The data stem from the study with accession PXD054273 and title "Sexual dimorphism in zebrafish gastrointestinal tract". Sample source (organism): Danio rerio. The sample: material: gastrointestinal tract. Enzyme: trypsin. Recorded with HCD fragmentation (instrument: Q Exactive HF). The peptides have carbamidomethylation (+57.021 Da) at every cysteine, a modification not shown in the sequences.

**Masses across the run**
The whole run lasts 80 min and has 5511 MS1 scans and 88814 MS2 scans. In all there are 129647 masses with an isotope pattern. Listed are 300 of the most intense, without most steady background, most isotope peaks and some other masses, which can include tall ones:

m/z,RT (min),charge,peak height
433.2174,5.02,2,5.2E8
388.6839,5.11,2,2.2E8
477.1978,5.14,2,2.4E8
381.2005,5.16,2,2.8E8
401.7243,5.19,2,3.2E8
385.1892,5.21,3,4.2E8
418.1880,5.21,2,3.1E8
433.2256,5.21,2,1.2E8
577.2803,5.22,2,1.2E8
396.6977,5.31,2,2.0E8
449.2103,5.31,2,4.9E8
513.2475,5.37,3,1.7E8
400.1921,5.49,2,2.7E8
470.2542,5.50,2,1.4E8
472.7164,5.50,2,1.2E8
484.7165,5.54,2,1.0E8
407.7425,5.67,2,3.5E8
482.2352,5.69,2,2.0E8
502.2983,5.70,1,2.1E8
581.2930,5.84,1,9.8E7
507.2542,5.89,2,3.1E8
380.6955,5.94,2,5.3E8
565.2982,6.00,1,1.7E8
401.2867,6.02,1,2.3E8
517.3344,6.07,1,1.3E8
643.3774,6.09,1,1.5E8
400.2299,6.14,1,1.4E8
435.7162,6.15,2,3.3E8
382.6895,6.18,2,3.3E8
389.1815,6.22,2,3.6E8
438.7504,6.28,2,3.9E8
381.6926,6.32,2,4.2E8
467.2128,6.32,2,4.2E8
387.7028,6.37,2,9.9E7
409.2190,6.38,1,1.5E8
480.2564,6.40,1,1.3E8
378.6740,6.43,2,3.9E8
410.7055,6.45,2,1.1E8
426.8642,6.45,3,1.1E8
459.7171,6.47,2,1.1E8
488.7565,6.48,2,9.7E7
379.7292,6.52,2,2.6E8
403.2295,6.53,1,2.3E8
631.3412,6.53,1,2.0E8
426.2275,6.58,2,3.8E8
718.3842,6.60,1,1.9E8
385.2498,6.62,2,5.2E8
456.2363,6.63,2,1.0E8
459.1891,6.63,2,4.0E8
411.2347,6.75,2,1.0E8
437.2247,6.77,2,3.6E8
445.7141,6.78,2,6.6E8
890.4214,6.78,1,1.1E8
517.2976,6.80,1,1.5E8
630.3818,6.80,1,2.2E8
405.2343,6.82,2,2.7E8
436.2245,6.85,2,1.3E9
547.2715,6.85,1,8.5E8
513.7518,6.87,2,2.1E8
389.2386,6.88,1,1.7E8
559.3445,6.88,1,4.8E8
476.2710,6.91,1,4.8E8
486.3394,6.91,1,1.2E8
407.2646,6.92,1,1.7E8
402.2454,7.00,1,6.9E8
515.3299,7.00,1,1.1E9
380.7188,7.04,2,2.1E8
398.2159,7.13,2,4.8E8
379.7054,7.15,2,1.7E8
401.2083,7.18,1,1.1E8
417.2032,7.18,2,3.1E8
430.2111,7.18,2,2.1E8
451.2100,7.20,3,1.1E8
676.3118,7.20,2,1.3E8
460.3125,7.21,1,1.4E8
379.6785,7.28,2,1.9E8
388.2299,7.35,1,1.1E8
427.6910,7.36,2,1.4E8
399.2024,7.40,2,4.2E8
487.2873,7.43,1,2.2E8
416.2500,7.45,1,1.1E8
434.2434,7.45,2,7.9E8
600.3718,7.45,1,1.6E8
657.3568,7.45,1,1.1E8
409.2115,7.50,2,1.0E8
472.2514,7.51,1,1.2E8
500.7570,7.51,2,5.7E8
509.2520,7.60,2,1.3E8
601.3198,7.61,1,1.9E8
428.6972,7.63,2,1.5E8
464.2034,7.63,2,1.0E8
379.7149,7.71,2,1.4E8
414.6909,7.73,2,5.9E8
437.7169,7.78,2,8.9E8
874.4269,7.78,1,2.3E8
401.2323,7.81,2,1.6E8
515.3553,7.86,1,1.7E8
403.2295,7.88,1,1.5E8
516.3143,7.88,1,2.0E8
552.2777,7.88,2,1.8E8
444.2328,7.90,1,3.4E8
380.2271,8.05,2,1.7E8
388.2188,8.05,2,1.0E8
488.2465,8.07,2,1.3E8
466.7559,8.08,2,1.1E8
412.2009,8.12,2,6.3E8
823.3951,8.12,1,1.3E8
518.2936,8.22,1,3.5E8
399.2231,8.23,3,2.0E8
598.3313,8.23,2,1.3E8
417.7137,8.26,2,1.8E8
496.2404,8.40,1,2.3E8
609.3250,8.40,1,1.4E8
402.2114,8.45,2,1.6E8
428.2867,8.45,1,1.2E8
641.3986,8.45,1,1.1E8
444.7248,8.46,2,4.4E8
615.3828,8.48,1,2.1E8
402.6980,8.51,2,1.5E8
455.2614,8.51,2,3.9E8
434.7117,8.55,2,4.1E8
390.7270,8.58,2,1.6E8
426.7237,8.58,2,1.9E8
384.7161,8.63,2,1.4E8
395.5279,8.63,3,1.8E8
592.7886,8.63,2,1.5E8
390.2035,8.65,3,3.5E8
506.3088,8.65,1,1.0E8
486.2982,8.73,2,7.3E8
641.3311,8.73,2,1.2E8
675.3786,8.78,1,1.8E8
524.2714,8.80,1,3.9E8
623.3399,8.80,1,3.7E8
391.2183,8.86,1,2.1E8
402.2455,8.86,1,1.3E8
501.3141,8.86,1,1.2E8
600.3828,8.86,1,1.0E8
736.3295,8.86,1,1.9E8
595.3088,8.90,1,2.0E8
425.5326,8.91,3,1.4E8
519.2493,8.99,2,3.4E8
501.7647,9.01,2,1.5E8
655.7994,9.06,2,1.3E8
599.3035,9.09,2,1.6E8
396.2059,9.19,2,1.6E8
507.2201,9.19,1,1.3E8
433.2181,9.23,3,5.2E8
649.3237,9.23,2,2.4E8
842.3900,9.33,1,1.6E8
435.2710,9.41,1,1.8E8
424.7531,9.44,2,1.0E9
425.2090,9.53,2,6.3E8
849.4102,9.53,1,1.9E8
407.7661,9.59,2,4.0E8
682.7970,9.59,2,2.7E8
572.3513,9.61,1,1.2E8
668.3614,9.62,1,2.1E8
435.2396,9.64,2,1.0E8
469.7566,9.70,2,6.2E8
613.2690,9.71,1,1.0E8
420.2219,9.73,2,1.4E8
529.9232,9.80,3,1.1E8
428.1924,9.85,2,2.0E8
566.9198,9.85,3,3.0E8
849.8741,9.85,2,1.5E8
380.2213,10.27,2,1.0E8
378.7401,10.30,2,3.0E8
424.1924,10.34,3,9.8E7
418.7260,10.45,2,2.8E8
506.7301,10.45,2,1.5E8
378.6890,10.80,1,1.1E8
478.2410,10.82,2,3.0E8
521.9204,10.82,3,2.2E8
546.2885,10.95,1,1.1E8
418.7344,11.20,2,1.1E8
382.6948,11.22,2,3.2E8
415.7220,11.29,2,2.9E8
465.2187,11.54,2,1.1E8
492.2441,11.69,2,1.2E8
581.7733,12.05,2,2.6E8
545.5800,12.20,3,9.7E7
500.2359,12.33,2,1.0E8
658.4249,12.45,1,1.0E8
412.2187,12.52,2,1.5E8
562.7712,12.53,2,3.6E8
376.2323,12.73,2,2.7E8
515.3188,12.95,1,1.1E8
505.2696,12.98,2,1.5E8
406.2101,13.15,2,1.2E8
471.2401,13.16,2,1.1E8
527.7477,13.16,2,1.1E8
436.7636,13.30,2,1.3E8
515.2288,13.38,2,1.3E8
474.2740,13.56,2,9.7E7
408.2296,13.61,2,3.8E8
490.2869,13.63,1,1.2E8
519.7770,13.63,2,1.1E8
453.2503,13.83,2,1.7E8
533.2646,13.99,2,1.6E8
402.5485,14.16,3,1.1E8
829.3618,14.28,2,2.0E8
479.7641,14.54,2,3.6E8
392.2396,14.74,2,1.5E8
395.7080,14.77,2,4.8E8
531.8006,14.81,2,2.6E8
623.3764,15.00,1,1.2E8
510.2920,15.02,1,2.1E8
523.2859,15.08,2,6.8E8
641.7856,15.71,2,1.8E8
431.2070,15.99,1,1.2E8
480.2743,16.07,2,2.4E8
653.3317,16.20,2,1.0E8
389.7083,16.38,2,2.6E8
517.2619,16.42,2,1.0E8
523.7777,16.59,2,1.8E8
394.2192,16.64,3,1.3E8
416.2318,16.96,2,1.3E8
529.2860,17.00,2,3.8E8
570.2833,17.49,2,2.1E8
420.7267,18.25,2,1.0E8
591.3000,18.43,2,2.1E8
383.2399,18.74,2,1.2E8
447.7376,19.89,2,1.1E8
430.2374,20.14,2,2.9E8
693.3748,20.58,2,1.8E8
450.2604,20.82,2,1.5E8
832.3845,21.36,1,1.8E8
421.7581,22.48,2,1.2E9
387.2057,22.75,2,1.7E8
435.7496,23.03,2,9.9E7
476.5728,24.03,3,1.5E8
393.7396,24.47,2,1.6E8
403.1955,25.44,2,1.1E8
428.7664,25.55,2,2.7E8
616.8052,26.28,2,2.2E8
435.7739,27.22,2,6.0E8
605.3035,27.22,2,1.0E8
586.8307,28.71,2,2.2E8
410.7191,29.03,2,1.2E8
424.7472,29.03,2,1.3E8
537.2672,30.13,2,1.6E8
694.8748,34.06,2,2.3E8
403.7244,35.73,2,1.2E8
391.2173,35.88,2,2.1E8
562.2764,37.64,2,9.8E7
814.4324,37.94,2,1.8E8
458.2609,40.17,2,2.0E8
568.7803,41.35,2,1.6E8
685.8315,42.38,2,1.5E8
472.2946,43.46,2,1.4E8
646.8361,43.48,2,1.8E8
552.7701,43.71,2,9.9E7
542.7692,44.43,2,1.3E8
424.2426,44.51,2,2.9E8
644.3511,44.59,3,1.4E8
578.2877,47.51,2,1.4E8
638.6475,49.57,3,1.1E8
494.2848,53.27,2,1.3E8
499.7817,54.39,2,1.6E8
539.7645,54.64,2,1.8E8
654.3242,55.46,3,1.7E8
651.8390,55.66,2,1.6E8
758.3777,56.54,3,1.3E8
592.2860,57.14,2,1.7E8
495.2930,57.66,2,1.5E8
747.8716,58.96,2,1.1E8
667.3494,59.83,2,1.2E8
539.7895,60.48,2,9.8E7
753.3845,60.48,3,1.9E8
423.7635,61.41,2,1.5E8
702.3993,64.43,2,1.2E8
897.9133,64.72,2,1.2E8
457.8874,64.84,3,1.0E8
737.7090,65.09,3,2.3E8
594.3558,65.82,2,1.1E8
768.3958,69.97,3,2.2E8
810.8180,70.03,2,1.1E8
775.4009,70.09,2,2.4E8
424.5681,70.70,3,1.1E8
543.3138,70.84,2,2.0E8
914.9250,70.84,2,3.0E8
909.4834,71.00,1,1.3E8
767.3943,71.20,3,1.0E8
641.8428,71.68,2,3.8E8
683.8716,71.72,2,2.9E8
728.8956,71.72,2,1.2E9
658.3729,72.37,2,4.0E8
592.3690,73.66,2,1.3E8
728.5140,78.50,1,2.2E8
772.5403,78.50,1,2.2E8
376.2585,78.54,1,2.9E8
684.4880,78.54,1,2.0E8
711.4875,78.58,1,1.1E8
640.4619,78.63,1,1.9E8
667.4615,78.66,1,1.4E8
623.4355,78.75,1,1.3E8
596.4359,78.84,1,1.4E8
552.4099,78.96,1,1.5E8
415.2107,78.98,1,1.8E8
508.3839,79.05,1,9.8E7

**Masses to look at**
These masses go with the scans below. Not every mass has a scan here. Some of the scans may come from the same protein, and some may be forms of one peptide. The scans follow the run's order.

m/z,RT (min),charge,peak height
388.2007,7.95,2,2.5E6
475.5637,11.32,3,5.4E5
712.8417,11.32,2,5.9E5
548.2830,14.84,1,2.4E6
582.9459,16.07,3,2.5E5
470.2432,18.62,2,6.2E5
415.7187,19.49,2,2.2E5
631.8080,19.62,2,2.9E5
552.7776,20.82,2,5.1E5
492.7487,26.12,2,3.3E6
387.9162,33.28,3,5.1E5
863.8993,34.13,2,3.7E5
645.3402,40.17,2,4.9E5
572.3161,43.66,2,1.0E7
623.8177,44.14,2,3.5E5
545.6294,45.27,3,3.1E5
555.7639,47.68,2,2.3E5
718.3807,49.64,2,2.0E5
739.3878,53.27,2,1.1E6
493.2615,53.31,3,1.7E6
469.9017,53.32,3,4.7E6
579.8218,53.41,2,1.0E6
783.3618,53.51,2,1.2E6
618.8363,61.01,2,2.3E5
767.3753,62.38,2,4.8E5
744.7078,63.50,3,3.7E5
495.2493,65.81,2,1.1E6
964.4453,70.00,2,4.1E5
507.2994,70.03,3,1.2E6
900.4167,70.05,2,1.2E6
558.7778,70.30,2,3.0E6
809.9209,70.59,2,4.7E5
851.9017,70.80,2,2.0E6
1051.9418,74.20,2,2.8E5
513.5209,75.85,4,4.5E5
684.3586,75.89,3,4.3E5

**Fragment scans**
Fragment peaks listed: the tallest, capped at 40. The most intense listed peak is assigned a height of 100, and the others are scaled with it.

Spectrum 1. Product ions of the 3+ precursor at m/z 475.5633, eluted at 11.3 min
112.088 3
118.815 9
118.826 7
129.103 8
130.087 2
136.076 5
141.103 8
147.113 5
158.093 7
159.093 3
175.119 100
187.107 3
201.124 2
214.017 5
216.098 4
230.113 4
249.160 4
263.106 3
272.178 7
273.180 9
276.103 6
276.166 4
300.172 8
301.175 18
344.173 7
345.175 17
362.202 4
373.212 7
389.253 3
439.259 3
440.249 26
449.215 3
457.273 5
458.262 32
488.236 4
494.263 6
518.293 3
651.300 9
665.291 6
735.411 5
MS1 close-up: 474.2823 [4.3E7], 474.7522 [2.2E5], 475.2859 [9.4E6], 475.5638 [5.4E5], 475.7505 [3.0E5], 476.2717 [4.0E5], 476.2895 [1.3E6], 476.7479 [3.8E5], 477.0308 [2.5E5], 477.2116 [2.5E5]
Plausible peptides:
#1 RYETDQNEITR 0.99
Fragment ions: 175.119: y1, 276.166: y2, 389.253: y3, 518.293: y4, 449.215: b3, 665.291: b5, 158.093: y1-NH3, 112.088: Imm-R-NH3, 136.076: Imm-Y

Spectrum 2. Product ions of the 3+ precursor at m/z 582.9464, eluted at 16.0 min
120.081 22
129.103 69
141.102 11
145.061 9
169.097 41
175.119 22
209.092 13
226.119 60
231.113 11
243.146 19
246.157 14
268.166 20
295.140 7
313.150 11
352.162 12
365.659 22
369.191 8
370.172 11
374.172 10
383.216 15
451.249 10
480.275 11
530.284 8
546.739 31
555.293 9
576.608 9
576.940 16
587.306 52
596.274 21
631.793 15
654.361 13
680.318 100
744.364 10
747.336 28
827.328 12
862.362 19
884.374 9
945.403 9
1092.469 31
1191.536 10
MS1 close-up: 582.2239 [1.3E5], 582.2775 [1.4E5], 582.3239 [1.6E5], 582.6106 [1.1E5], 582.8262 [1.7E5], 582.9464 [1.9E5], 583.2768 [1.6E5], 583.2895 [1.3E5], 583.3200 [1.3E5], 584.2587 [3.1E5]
Plausible peptides:
#1 SGGKGTFYGDSGGPLMSK as its M+1 isotope 0.40
#2 KEEPAAEEDRSVEEK as its M+1 isotope 0.15
Fragment ions for the first candidate: 680.318: y13²⁺, 145.061: b2, 129.103: y1-H2O, 313.150: b4-NH3, 369.191: b5-H2O, 370.172: b5-NH3, 576.608: prec-H2O³⁺, 576.940: prec-NH3³⁺, 243.146: internal GGK, 268.166: internal GPL, 120.081: Imm-F

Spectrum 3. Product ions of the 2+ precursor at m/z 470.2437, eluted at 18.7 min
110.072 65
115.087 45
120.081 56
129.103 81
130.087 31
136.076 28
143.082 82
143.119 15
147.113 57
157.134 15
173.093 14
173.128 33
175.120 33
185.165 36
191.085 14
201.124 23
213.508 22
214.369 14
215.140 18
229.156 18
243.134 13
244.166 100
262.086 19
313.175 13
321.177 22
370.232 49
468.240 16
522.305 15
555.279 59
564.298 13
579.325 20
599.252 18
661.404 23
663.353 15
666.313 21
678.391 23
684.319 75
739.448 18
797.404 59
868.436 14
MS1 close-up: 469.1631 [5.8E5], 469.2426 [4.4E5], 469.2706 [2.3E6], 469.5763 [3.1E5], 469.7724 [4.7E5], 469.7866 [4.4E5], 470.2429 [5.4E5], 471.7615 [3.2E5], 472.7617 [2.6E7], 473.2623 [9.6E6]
Plausible peptides:
#1 AALESFSSK 0.99
Fragment ions: 147.113: y1, 321.177: y3, 468.240: y4, 555.279: y5, 684.319: y6, 797.404: y7, 868.436: y8, 143.082: b2, 129.103: y1-H2O, 130.087: y1-NH3, 666.313: y6-H2O, 115.087: a2, 215.140: internal LE-CO, 243.134: internal LE, 120.081: Imm-F

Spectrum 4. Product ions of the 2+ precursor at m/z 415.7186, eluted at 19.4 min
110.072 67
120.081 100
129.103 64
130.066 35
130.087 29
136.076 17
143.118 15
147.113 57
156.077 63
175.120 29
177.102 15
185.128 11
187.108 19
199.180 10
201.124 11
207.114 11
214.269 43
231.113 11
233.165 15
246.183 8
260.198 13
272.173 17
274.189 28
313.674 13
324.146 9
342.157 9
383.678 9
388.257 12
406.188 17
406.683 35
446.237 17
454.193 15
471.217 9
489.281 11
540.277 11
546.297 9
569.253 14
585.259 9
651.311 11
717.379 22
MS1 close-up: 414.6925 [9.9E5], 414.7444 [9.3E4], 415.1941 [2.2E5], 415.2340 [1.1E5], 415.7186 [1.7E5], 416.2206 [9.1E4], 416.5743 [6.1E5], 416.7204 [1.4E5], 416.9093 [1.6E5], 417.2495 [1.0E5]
Plausible peptides:
#1 GFHGWVK 0.65
Fragment ions: 147.113: y1, 246.183: y2, 489.281: y4, 313.674: y5²⁺, 342.157: b3, 585.259: b5, 129.103: y1-H2O, 130.087: y1-NH3, 324.146: b3-H2O, 177.102: a2, 110.072: Imm-H, 120.081: Imm-F

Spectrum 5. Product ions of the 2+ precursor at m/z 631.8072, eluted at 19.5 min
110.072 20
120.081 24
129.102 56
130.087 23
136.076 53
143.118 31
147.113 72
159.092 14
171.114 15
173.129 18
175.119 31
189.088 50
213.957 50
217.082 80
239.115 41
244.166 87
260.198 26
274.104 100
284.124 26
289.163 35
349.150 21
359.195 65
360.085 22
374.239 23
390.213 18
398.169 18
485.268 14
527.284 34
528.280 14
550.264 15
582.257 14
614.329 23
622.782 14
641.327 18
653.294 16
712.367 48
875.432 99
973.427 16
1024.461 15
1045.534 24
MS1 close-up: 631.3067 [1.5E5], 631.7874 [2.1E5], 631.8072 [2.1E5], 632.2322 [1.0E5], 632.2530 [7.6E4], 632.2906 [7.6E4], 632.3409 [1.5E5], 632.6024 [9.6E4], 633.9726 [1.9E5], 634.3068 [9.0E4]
Plausible peptides:
#1 SEGIYANPADPK as its M+1 isotope 0.99
Fragment ions: 147.113: y1, 244.166: y2, 359.195: y3, 527.284: y5, 641.327: y6, 712.367: y7, 875.432: y8, 1045.534: y10, 217.082: b2, 274.104: b3, 129.102: y1-H2O, 130.087: y1-NH3, 189.088: a2, 143.118: internal GI-CO, 171.114: internal GI, 284.124: internal PAD, 349.150: internal YAN, 398.169: internal NPAD, 136.076: Imm-Y

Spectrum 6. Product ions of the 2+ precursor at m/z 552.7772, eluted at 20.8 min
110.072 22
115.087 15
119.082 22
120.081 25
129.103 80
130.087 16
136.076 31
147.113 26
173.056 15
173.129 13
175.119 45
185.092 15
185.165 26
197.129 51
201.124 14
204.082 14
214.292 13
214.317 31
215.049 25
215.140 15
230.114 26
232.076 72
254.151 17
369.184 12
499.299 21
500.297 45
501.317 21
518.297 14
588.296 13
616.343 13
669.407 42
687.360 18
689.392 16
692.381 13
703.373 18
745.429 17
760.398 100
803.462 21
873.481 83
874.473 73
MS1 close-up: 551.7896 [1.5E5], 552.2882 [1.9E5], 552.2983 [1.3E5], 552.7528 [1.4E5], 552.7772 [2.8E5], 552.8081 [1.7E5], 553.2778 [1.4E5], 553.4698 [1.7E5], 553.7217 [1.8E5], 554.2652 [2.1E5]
Plausible peptides:
#1 ACLGSDAAAIR 0.99
Fragment ions: 175.119: y1, 501.317: y5, 616.343: y6, 703.373: y7, 760.398: y8, 873.481: y9, 232.076: b2, 204.082: a2

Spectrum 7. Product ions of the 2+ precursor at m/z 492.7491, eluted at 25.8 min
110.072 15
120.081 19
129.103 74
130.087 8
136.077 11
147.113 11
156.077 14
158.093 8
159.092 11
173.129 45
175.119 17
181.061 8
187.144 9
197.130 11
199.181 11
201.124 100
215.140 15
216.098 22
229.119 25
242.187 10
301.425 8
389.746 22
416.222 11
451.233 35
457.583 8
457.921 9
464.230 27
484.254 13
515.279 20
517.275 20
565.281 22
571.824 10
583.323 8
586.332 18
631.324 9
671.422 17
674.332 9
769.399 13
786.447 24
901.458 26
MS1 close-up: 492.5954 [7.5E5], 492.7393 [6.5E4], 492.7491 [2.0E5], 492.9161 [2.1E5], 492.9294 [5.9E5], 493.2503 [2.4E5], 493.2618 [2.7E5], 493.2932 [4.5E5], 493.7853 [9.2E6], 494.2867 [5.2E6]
Plausible peptides: unidentified

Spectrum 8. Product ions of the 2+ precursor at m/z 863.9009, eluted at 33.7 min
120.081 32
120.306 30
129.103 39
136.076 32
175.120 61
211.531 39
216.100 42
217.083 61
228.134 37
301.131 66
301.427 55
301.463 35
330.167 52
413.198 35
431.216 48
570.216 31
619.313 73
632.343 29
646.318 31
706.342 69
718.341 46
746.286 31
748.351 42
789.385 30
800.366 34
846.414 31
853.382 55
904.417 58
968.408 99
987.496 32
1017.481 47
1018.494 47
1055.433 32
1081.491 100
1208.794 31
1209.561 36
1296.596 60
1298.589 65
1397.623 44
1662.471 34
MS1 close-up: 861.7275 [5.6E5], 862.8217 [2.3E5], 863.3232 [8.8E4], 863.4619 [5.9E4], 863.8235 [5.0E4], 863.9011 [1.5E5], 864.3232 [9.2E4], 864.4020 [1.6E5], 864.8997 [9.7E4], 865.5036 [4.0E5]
Plausible peptides:
#1 TDITSQLDM[Oxidation]SGSNSVR 0.99
Fragment ions: 175.120: y1, 619.313: y6, 706.342: y7, 853.382: y8, 968.408: y9, 1081.491: y10, 1209.561: y11, 1296.596: y12, 1397.623: y13, 217.083: b2, 330.167: b3, 431.216: b4, 789.385: y8-CH4SO, 904.417: y9-CH4SO, 413.198: b4-H2O, 216.100: internal SQ

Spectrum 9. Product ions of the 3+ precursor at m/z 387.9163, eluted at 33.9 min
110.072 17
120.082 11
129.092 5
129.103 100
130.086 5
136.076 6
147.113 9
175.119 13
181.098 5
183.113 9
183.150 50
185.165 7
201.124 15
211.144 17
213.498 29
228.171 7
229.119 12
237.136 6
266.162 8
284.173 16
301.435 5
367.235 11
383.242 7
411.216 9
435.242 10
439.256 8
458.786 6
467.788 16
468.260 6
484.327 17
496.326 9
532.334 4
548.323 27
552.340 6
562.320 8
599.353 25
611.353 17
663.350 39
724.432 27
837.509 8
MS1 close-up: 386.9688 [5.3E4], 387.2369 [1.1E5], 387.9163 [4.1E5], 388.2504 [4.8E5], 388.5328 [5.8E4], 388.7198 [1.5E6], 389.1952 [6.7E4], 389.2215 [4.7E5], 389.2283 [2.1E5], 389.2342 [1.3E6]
Plausible peptides:
#1 VKPILDLVHK 0.99
Fragment ions: 147.113: y1, 284.173: y2, 383.242: y3, 496.326: y4, 611.353: y5, 724.432: y6, 467.788: y8²⁺, 228.171: b2, 129.103: y1-H2O, 130.086: y1-NH3, 266.162: y2-H2O, 458.786: y8-H2O²⁺, 211.144: b2-NH3, 439.256: internal PILD, 552.340: internal PILDL, 110.072: Imm-H

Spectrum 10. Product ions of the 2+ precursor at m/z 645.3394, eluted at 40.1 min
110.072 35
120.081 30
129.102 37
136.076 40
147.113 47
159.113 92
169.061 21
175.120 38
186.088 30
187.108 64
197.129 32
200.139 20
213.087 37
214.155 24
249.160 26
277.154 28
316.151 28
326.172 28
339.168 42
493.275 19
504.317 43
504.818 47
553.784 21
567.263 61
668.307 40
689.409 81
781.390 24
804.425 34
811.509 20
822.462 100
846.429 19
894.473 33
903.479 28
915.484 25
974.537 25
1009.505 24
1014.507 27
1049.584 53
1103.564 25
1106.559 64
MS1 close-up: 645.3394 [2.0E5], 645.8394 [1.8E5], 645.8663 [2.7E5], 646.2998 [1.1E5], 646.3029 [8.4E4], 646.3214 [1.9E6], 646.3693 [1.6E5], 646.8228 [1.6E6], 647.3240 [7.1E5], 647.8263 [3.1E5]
Plausible peptides:
#1 SVEAVDPVFQAK 0.99
Fragment ions: 147.113: y1, 493.275: y4, 689.409: y6, 804.425: y7, 903.479: y8, 974.537: y9, 1103.564: y10, 187.108: b2, 316.151: b3, 129.102: y1-H2O, 200.139: y2-H2O, 159.113: a2, 120.081: Imm-F

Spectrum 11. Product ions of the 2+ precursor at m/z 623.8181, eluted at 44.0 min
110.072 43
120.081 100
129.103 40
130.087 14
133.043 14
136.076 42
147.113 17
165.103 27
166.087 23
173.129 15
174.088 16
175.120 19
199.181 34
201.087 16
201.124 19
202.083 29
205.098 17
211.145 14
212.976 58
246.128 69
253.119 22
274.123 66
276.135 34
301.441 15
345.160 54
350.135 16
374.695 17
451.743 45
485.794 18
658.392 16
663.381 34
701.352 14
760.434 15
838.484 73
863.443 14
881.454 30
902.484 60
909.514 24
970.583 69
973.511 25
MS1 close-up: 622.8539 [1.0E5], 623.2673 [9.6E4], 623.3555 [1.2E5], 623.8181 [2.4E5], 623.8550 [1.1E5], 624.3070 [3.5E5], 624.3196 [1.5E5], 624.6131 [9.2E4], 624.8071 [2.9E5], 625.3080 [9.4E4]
Plausible peptides:
#1 CLAPM[Oxidation]LAEAVR 0.60
Fragment ions: 175.120: y1, 658.392: y6, 902.484: y8, 451.743: y8²⁺, 973.511: y9, 274.123: b2, 345.160: b3, 838.484: y8-CH4SO, 909.514: y9-CH4SO, 133.043: a1, 246.128: a2

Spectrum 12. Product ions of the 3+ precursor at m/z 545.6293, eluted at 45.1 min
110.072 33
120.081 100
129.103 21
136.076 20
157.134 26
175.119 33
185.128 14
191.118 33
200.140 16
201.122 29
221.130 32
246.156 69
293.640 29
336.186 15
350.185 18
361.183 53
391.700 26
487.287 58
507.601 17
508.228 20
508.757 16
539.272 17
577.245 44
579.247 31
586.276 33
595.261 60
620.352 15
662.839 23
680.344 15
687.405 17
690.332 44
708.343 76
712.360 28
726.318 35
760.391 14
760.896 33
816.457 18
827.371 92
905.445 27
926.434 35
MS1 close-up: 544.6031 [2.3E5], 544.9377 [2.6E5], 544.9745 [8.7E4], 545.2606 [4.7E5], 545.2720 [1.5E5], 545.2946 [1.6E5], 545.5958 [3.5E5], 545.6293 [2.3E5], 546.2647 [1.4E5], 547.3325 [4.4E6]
Plausible peptides:
#1 RYHEITFSIPAATK as its M+1 isotope 0.55
Fragment ions: 487.287: y5, 687.405: y7, 586.276: b4, 293.640: b4²⁺, 350.185: b5²⁺, 129.103: y1-H2O, 816.457: y8-H2O, 391.700: b6-H2O²⁺, 508.757: b8-H2O²⁺, 110.072: Imm-H, 120.081: Imm-F, 136.076: Imm-Y

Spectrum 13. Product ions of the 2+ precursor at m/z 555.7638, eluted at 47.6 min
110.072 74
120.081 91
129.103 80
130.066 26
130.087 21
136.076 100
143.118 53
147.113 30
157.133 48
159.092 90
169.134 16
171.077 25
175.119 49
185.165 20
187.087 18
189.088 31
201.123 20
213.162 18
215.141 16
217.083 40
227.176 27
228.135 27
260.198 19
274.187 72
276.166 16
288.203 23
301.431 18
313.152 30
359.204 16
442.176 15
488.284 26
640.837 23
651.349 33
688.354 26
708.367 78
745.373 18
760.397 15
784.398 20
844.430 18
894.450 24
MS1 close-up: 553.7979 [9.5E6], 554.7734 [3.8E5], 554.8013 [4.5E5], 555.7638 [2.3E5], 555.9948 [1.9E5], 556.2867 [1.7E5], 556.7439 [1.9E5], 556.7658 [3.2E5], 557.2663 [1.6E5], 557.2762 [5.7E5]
Plausible peptides:
#1 ESWGYVDVR 0.99
Fragment ions: 175.119: y1, 274.187: y2, 488.284: y4, 651.349: y5, 708.367: y6, 894.450: y7, 217.083: b2, 442.176: b4-H2O, 189.088: a2, 136.076: Imm-Y, 159.092: Imm-W

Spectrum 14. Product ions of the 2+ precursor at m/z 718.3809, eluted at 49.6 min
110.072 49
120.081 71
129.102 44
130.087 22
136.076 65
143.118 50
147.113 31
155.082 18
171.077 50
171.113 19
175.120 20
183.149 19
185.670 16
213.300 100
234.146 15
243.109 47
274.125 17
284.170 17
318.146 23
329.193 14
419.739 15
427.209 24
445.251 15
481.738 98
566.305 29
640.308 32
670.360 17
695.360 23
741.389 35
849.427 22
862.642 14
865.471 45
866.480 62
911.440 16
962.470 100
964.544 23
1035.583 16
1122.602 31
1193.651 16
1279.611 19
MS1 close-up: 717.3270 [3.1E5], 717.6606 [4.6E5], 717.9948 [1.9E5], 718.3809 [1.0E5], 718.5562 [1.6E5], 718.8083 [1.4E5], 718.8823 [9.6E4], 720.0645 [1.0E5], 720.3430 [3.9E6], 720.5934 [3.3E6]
Plausible peptides:
#1 NQASAVGIFQSSVK 0.99
Fragment ions: 147.113: y1, 695.360: y6, 865.471: y8, 964.544: y9, 1035.583: y10, 1122.602: y11, 1193.651: y12, 243.109: b2, 741.389: b8, 129.102: y1-H2O, 130.087: y1-NH3, 120.081: Imm-F

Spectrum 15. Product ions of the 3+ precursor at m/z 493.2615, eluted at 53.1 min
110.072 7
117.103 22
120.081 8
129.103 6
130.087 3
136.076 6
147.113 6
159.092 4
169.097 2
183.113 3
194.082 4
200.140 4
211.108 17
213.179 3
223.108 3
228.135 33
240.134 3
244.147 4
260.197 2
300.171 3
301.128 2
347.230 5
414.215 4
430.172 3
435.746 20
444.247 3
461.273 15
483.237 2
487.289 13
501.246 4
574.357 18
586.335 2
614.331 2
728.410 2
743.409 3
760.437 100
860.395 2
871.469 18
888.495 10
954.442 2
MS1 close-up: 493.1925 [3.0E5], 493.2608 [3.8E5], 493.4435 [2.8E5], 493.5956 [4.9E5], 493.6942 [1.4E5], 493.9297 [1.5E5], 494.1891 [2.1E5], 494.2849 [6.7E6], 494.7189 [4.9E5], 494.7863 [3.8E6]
Plausible peptides:
#1 YHEITFSIPAATK 0.90
Fragment ions: 147.113: y1, 487.289: y5, 244.147: y5²⁺, 301.128: b2, 430.172: b3, 129.103: y1-H2O, 130.087: y1-NH3, 860.395: b7-H2O, 110.072: Imm-H, 120.081: Imm-F, 136.076: Imm-Y

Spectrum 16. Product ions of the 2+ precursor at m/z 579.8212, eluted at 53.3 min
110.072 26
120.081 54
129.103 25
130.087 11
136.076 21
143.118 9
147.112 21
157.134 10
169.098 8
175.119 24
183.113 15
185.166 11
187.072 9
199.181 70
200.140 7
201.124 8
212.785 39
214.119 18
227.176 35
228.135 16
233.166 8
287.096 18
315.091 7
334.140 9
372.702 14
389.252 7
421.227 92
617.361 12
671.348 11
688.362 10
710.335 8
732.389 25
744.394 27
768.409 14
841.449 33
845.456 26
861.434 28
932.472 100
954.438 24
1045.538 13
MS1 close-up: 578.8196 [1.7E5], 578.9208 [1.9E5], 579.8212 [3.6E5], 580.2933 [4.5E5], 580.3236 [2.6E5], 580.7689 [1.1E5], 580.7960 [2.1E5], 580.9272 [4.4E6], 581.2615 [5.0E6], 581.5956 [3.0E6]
Plausible peptides:
#1 LLAEDLDTIR 0.99
Fragment ions: 175.119: y1, 389.252: y3, 617.361: y5, 732.389: y6, 861.434: y7, 932.472: y8, 227.176: b2, 199.181: a2

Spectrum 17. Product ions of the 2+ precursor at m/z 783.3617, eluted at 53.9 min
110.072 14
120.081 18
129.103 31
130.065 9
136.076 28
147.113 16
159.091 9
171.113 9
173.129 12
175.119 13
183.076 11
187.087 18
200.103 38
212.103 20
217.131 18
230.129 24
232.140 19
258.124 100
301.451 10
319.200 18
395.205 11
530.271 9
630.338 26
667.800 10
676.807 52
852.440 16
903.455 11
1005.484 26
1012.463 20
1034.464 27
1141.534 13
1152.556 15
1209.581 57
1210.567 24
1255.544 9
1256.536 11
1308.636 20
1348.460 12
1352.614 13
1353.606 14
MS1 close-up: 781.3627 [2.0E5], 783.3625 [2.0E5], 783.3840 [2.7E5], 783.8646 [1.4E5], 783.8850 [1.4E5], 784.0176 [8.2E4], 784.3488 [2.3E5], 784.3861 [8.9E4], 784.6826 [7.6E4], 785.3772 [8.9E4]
Plausible peptides:
#1 GGVPNECGTWLYGR 0.99
Fragment ions: 175.119: y1, 232.140: y2, 395.205: y3, 852.440: y7, 1012.463: y8, 1255.544: y10, 1352.614: y11, 676.807: y11²⁺, 667.800: y11-H2O²⁺, 136.076: Imm-Y, 159.091: Imm-W, 1353.606: y11 isotope
Probably co-isolated: AWVGFDNQESITAK (2+, m/z 783.38): 147.113: y1, 258.124: b2, 319.200: y3, 1005.484: y9, 1152.556: y10, 1209.581: y11, 1308.636: y12

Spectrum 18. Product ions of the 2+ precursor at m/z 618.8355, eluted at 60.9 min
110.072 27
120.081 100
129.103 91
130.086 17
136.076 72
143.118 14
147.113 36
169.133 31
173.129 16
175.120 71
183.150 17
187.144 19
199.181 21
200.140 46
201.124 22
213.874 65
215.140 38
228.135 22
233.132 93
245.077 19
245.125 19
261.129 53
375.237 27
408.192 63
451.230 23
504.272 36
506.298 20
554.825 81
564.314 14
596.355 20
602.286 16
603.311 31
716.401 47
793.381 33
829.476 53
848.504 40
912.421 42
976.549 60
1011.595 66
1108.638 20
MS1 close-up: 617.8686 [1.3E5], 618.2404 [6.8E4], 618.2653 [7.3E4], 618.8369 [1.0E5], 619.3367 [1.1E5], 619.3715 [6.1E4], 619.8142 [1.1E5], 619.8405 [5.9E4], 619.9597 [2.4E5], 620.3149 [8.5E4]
Plausible peptides:
#1 M[Oxidation]LFILVNGADK 0.90
Fragment ions: 147.113: y1, 603.311: y6, 716.401: y7, 829.476: y8, 976.549: y9, 261.129: b2, 408.192: b3, 129.103: y1-H2O, 130.086: y1-NH3, 233.132: a2, 120.081: Imm-F

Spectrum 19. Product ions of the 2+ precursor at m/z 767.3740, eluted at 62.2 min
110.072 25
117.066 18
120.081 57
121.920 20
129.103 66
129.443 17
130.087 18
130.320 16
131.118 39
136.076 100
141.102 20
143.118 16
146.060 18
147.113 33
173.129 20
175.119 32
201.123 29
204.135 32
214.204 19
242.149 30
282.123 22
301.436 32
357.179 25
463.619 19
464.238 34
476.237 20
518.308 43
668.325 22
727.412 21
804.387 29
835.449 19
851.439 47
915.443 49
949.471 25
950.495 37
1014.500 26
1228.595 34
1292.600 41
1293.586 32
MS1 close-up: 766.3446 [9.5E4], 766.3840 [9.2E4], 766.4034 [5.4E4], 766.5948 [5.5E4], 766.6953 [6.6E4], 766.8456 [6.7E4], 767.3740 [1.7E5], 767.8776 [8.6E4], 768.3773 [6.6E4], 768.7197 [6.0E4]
Plausible peptides:
#1 IQDYVM[Oxidation]SYPFVR 0.99
Fragment ions: 175.119: y1, 518.308: y4, 915.443: y7, 1014.500: y8, 1292.600: y10, 242.149: b2, 357.179: b3, 851.439: y7-CH4SO, 1228.595: y10-CH4SO, 120.081: Imm-F, 136.076: Imm-Y

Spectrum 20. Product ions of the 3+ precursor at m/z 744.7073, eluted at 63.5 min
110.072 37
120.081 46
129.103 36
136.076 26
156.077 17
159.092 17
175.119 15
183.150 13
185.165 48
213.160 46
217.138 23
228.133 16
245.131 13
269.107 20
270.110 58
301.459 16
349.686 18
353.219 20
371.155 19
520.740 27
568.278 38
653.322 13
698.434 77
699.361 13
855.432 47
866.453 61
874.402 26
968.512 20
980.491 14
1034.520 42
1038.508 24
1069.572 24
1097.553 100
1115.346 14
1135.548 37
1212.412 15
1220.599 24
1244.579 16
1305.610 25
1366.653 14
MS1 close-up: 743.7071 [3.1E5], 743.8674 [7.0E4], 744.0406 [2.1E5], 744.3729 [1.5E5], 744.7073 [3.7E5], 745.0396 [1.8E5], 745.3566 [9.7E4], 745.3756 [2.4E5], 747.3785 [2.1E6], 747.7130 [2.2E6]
Plausible peptides:
#1 TRPSDALGGLEPGDPAPAFQVH 0.90
Fragment ions: 156.077: y1, 349.686: y6²⁺, 866.453: y8, 1038.508: y10, 1135.548: y11, 568.278: y11²⁺, 855.432: b9, 968.512: b10, 1097.553: b11, 1366.653: b14, 980.491: b20-H2O²⁺, 228.133: internal QV, 270.110: internal PGD, 371.155: internal PSDA, 110.072: Imm-H, 120.081: Imm-F

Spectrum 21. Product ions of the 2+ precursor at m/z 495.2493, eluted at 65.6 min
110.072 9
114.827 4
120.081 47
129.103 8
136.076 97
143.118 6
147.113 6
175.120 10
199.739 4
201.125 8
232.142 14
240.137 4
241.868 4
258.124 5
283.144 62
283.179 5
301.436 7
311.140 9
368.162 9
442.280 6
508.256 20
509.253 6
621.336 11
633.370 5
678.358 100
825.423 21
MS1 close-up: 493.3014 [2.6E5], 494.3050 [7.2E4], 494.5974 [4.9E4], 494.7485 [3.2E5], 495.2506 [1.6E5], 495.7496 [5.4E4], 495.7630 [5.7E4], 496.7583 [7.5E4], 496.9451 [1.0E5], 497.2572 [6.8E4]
Plausible peptides:
#1 YFGLFEGR as its M+1 isotope 0.99
Fragment ions: 175.120: y1, 232.142: y2, 508.256: y4, 621.336: y5, 678.358: y6, 825.423: y7, 311.140: b2, 368.162: b3, 283.144: a2, 120.081: Imm-F, 136.076: Imm-Y

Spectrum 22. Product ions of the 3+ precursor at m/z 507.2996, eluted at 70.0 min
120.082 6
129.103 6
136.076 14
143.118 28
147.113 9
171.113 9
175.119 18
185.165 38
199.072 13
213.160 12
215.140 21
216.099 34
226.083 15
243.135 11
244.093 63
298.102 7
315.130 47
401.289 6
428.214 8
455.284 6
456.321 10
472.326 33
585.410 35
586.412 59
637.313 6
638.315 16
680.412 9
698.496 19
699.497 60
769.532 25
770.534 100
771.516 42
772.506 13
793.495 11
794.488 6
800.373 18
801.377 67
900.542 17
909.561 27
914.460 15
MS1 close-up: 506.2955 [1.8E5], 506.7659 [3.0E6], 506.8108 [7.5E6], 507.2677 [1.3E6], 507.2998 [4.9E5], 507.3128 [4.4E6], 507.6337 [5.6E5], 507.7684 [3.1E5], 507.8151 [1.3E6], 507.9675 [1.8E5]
Plausible peptides:
#1 GLLSENLLSHPLVK 0.80
#2 FGTTDVKGLLSILR 0.10
Fragment ions for the first candidate: 147.113: y1, 456.321: y4, 680.412: y6, 793.495: y7, 171.113: b2, 129.103: y1-H2O, 143.118: a2
Probably co-isolated: NEALIALLR (2+, m/z 506.81): 175.119: y1, 244.093: b2, 315.130: b3, 401.289: y3, 428.214: b4, 472.326: y4, 585.410: y5, 698.496: y6, 769.532: y7

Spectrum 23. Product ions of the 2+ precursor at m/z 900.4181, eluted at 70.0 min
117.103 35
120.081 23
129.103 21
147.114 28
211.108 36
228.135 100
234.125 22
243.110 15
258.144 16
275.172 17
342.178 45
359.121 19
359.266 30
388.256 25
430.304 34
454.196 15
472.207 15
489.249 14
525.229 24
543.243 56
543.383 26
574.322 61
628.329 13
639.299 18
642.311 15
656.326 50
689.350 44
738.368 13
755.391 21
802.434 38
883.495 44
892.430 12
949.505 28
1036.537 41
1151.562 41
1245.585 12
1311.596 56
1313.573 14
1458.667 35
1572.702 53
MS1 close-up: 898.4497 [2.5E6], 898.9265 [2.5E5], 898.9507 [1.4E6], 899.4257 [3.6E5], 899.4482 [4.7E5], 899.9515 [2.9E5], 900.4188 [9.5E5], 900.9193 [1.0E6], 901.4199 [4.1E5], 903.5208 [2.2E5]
Plausible peptides:
#1 VQNFCDSFLDGELQK 0.99
Fragment ions: 147.114: y1, 275.172: y2, 388.256: y3, 574.322: y5, 689.350: y6, 802.434: y7, 949.505: y8, 1036.537: y9, 1151.562: y10, 1311.596: y11, 1458.667: y12, 1572.702: y13, 228.135: b2, 342.178: b3, 489.249: b4, 129.103: y1-H2O, 258.144: y2-NH3, 211.108: b2-NH3, 243.110: internal QN, 120.081: Imm-F

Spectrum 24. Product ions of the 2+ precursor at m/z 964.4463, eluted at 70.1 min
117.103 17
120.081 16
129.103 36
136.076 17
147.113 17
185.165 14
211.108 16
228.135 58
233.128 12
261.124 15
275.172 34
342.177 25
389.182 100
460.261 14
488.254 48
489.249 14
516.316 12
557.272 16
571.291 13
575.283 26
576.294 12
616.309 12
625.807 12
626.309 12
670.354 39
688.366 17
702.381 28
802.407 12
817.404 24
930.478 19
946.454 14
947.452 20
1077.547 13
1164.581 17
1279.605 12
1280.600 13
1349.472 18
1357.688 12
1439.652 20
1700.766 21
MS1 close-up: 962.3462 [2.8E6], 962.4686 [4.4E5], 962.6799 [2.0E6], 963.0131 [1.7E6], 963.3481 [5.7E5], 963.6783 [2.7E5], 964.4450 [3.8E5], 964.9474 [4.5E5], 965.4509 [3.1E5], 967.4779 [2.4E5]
Compared with scan 23, the neutral mass is about 128.06 Da heavier. Shared peaks include that scan's b2, b3 and b4. Moved by the same mass: that scan's y1 to 275.172 (y2 here), y3 to 516.316 (y4 here), y5 to 702.381 (y6 here), y6 to 817.404 (y7 here), y7 to 930.478 (y8 here).
Plausible peptides:
#1 VQNFCDSFLDGELQKQ 0.99
Fragment ions: 275.172: y2, 516.316: y4, 702.381: y6, 817.404: y7, 930.478: y8, 1077.547: y9, 1164.581: y10, 1279.605: y11, 1439.652: y12, 1700.766: y14, 228.135: b2, 342.177: b3, 489.249: b4, 211.108: b2-NH3, 120.081: Imm-F, 1280.600: y11 isotope

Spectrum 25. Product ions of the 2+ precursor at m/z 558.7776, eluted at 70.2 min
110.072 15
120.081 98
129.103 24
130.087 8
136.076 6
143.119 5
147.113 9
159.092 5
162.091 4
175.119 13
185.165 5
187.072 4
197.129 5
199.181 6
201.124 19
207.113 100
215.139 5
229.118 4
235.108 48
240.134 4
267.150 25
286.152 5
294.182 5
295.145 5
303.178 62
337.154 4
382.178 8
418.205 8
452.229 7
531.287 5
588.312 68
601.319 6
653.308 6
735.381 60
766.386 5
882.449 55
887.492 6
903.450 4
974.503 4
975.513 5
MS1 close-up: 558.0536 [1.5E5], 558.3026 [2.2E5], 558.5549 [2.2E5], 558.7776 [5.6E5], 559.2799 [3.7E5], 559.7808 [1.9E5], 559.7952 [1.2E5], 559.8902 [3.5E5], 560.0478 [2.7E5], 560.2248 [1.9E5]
Plausible peptides:
#1 SFFFGIDQR 0.99
Fragment ions: 175.119: y1, 303.178: y2, 418.205: y3, 531.287: y4, 588.312: y5, 735.381: y6, 882.449: y7, 235.108: b2, 382.178: b3, 286.152: y2-NH3, 207.113: a2, 201.124: internal ID-CO, 229.118: internal ID, 267.150: internal FF-CO, 295.145: internal FF, 120.081: Imm-F

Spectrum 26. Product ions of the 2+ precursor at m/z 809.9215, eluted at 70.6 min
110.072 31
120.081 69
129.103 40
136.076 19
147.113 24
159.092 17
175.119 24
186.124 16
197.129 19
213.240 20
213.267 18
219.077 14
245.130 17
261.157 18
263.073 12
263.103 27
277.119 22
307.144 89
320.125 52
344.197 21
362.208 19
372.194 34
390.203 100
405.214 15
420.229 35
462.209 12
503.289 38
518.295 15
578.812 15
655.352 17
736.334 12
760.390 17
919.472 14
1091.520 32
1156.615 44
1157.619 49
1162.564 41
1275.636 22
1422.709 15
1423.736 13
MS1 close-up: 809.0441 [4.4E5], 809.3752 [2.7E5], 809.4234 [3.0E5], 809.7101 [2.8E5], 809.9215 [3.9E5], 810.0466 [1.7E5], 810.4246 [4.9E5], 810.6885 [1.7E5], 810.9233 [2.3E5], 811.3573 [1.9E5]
Plausible peptides:
#1 VPFLAGDSDLDQLTK 0.99
Fragment ions: 147.113: y1, 919.472: y8, 1091.520: y10, 1162.564: y11, 1275.636: y12, 1422.709: y13, 760.390: y14²⁺, 197.129: b2, 344.197: b3, 129.103: y1-H2O, 120.081: Imm-F

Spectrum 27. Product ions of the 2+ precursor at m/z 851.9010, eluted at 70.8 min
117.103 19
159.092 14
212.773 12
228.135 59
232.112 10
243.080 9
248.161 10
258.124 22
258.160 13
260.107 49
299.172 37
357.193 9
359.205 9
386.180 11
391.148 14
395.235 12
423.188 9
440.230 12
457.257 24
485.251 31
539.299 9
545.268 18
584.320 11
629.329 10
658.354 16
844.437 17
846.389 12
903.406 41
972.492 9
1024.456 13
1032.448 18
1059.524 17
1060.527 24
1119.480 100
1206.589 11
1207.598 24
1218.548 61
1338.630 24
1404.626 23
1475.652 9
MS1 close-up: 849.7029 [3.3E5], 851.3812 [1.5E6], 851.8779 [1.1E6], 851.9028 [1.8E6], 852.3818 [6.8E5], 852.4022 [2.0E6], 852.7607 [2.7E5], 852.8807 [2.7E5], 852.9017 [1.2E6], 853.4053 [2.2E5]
Plausible peptides:
#1 GAVAWVSEGGCSFFTK 0.99
Fragment ions: 248.161: y2, 629.329: y5, 846.389: y7, 903.406: y8, 1032.448: y9, 1119.480: y10, 1218.548: y11, 1404.626: y12, 228.135: b3, 299.172: b4, 485.251: b5, 584.320: b6, 457.257: a5, 258.124: internal AW, 357.193: internal VAW, 159.092: Imm-W

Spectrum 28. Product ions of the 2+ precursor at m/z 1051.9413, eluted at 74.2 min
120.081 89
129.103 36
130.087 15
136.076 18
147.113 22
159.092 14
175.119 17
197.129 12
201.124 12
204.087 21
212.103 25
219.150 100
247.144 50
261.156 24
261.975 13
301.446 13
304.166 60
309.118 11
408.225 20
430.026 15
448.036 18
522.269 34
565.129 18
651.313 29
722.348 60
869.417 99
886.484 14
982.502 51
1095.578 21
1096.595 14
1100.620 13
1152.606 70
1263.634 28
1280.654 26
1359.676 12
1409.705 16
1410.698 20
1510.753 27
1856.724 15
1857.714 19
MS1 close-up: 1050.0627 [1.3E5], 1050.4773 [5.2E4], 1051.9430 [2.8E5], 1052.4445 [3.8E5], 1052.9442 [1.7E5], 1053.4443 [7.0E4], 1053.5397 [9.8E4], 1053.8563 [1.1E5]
Plausible peptides: none found

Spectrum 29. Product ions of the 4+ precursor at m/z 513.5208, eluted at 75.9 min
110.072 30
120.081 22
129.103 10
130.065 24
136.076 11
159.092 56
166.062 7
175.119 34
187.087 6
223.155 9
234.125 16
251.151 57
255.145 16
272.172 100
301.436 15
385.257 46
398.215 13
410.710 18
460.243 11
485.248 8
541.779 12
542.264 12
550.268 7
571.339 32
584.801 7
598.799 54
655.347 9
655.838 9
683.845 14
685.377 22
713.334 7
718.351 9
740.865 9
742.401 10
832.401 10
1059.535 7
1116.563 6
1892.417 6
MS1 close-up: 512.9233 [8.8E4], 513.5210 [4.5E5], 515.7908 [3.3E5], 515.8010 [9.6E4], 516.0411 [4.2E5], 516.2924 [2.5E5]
Plausible peptides:
#1 LHFSPTHVYNLGNWIPR 0.99
Fragment ions: 175.119: y1, 272.172: y2, 385.257: y3, 571.339: y4, 685.377: y5, 742.401: y6, 251.151: b2, 398.215: b3, 485.248: b4, 410.710: b7²⁺, 460.243: b8²⁺, 541.779: b9²⁺, 598.799: b10²⁺, 655.347: b11²⁺, 683.845: b12²⁺, 740.865: b13²⁺, 255.145: y2-NH3, 234.125: b4-H2O²⁺, 223.155: a2, 110.072: Imm-H, 120.081: Imm-F, 136.076: Imm-Y, 159.092: Imm-W

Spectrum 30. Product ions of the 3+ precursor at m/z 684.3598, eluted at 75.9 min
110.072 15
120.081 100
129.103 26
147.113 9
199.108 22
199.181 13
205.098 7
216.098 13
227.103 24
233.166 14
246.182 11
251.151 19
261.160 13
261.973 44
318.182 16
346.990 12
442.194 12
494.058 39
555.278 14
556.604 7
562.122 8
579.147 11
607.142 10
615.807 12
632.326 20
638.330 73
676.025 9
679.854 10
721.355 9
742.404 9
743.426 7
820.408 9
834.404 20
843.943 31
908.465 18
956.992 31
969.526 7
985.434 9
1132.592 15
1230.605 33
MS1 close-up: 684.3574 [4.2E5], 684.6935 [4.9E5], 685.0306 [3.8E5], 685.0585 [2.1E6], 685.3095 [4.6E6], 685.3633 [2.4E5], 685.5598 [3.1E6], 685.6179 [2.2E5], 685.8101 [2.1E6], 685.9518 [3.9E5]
Plausible peptides:
#1 LHFSPTHVYNLGNWIPR 0.90
Fragment ions: 742.404: y6, 969.526: y8, 1132.592: y9, 251.151: b2, 820.408: b7, 110.072: Imm-H, 120.081: Imm-F

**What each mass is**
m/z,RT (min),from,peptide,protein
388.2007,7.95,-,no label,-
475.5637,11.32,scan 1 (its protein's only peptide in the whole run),RYETDQNEITR,Chymotrypsin-like protease CTRL-1 isoform X1 (A0AC58IYI2) (rests on one peptide)
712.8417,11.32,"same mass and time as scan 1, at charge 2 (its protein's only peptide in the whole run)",RYETDQNEITR,Chymotrypsin-like protease CTRL-1 isoform X1 (A0AC58IYI2) (rests on one peptide)
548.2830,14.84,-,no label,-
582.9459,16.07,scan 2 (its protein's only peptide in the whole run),SGGKGTFYGDSGGPLMSK as its M+1 isotope (only a guess),"Chymotrypsin-like protease CTRL-1 isoform X1 (A0AC58IYI2), if the peptide is right (rests on one peptide)"
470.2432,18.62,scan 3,AALESFSSK,nup188
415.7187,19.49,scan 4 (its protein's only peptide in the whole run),GFHGWVK (uncertain),"si:dkey-172m14.1, if the peptide is right (rests on one peptide)"
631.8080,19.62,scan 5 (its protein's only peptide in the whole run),SEGIYANPADPK as its M+1 isotope,chia.5 (rests on one peptide)
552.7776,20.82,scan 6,ACLGSDAAAIR,nup188
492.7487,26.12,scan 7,no label,-
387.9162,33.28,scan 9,VKPILDLVHK,nup188
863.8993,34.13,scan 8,TDITSQLDM[Oxidation]SGSNSVR,si:dkey-256h2.1
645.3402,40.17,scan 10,SVEAVDPVFQAK,psmd14
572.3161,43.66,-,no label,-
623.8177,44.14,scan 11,CLAPM[Oxidation]LAEAVR (uncertain),"hadhab, if the peptide is right"
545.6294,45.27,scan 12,RYHEITFSIPAATK as its M+1 isotope (uncertain),"si:dkey-256h2.1, if the peptide is right"
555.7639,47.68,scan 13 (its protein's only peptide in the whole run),ESWGYVDVR,scpep1 (rests on one peptide)
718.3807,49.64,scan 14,NQASAVGIFQSSVK,erp27
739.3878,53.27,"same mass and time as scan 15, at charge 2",YHEITFSIPAATK,si:dkey-256h2.1
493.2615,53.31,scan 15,YHEITFSIPAATK,si:dkey-256h2.1
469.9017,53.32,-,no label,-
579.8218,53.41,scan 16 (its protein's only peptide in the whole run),LLAEDLDTIR,fnta (rests on one peptide)
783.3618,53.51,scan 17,GGVPNECGTWLYGR,si:dkey-256h2.1
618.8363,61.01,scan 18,M[Oxidation]LFILVNGADK,erp27
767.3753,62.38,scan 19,IQDYVM[Oxidation]SYPFVR,hadhab
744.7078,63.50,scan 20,TRPSDALGGLEPGDPAPAFQVH,si:dkey-256h2.1
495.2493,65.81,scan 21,YFGLFEGR as its M+1 isotope,si:dkey-256h2.1
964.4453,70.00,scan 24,VQNFCDSFLDGELQKQ,erp27
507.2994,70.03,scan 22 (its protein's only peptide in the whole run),GLLSENLLSHPLVK (uncertain),"tfip11, if the peptide is right (rests on one peptide)"
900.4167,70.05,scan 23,VQNFCDSFLDGELQK,erp27
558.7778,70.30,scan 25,SFFFGIDQR,si:dkey-256h2.1
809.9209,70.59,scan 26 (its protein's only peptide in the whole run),VPFLAGDSDLDQLTK,cdk7 (rests on one peptide)
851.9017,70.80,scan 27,GAVAWVSEGGCSFFTK,si:dkey-256h2.1
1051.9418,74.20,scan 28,no label,-
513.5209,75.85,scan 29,LHFSPTHVYNLGNWIPR,si:dkey-256h2.1
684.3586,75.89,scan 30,LHFSPTHVYNLGNWIPR,si:dkey-256h2.1

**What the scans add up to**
- Scans 3, 6 and 9: 3 peptides of Nucleoporin NUP188 (nup188, E7EXJ6). These scans cover residues 570-579, 890-900 and 1063-1071 of its 1732 residues.
- Scans 8, 15, 17, 20, 21, 25, 27, 29 and 30: 8 peptides of Si:dkey-256h2.1 (si:dkey-256h2.1, F1Q727). These scans cover residues 46-67, 155-171, 237-252, 322-330, 523-535, 591-604 and 618-641 of its 662 residues. Scan 12 may belong here too.
- Scans 14, 18, 23 and 24: 4 peptides of Endoplasmic reticulum resident protein 27 isoform X1 (erp27, A0AC58JSX4). These scans cover residues 194-207, 239-249 and 291-306 of its 315 residues.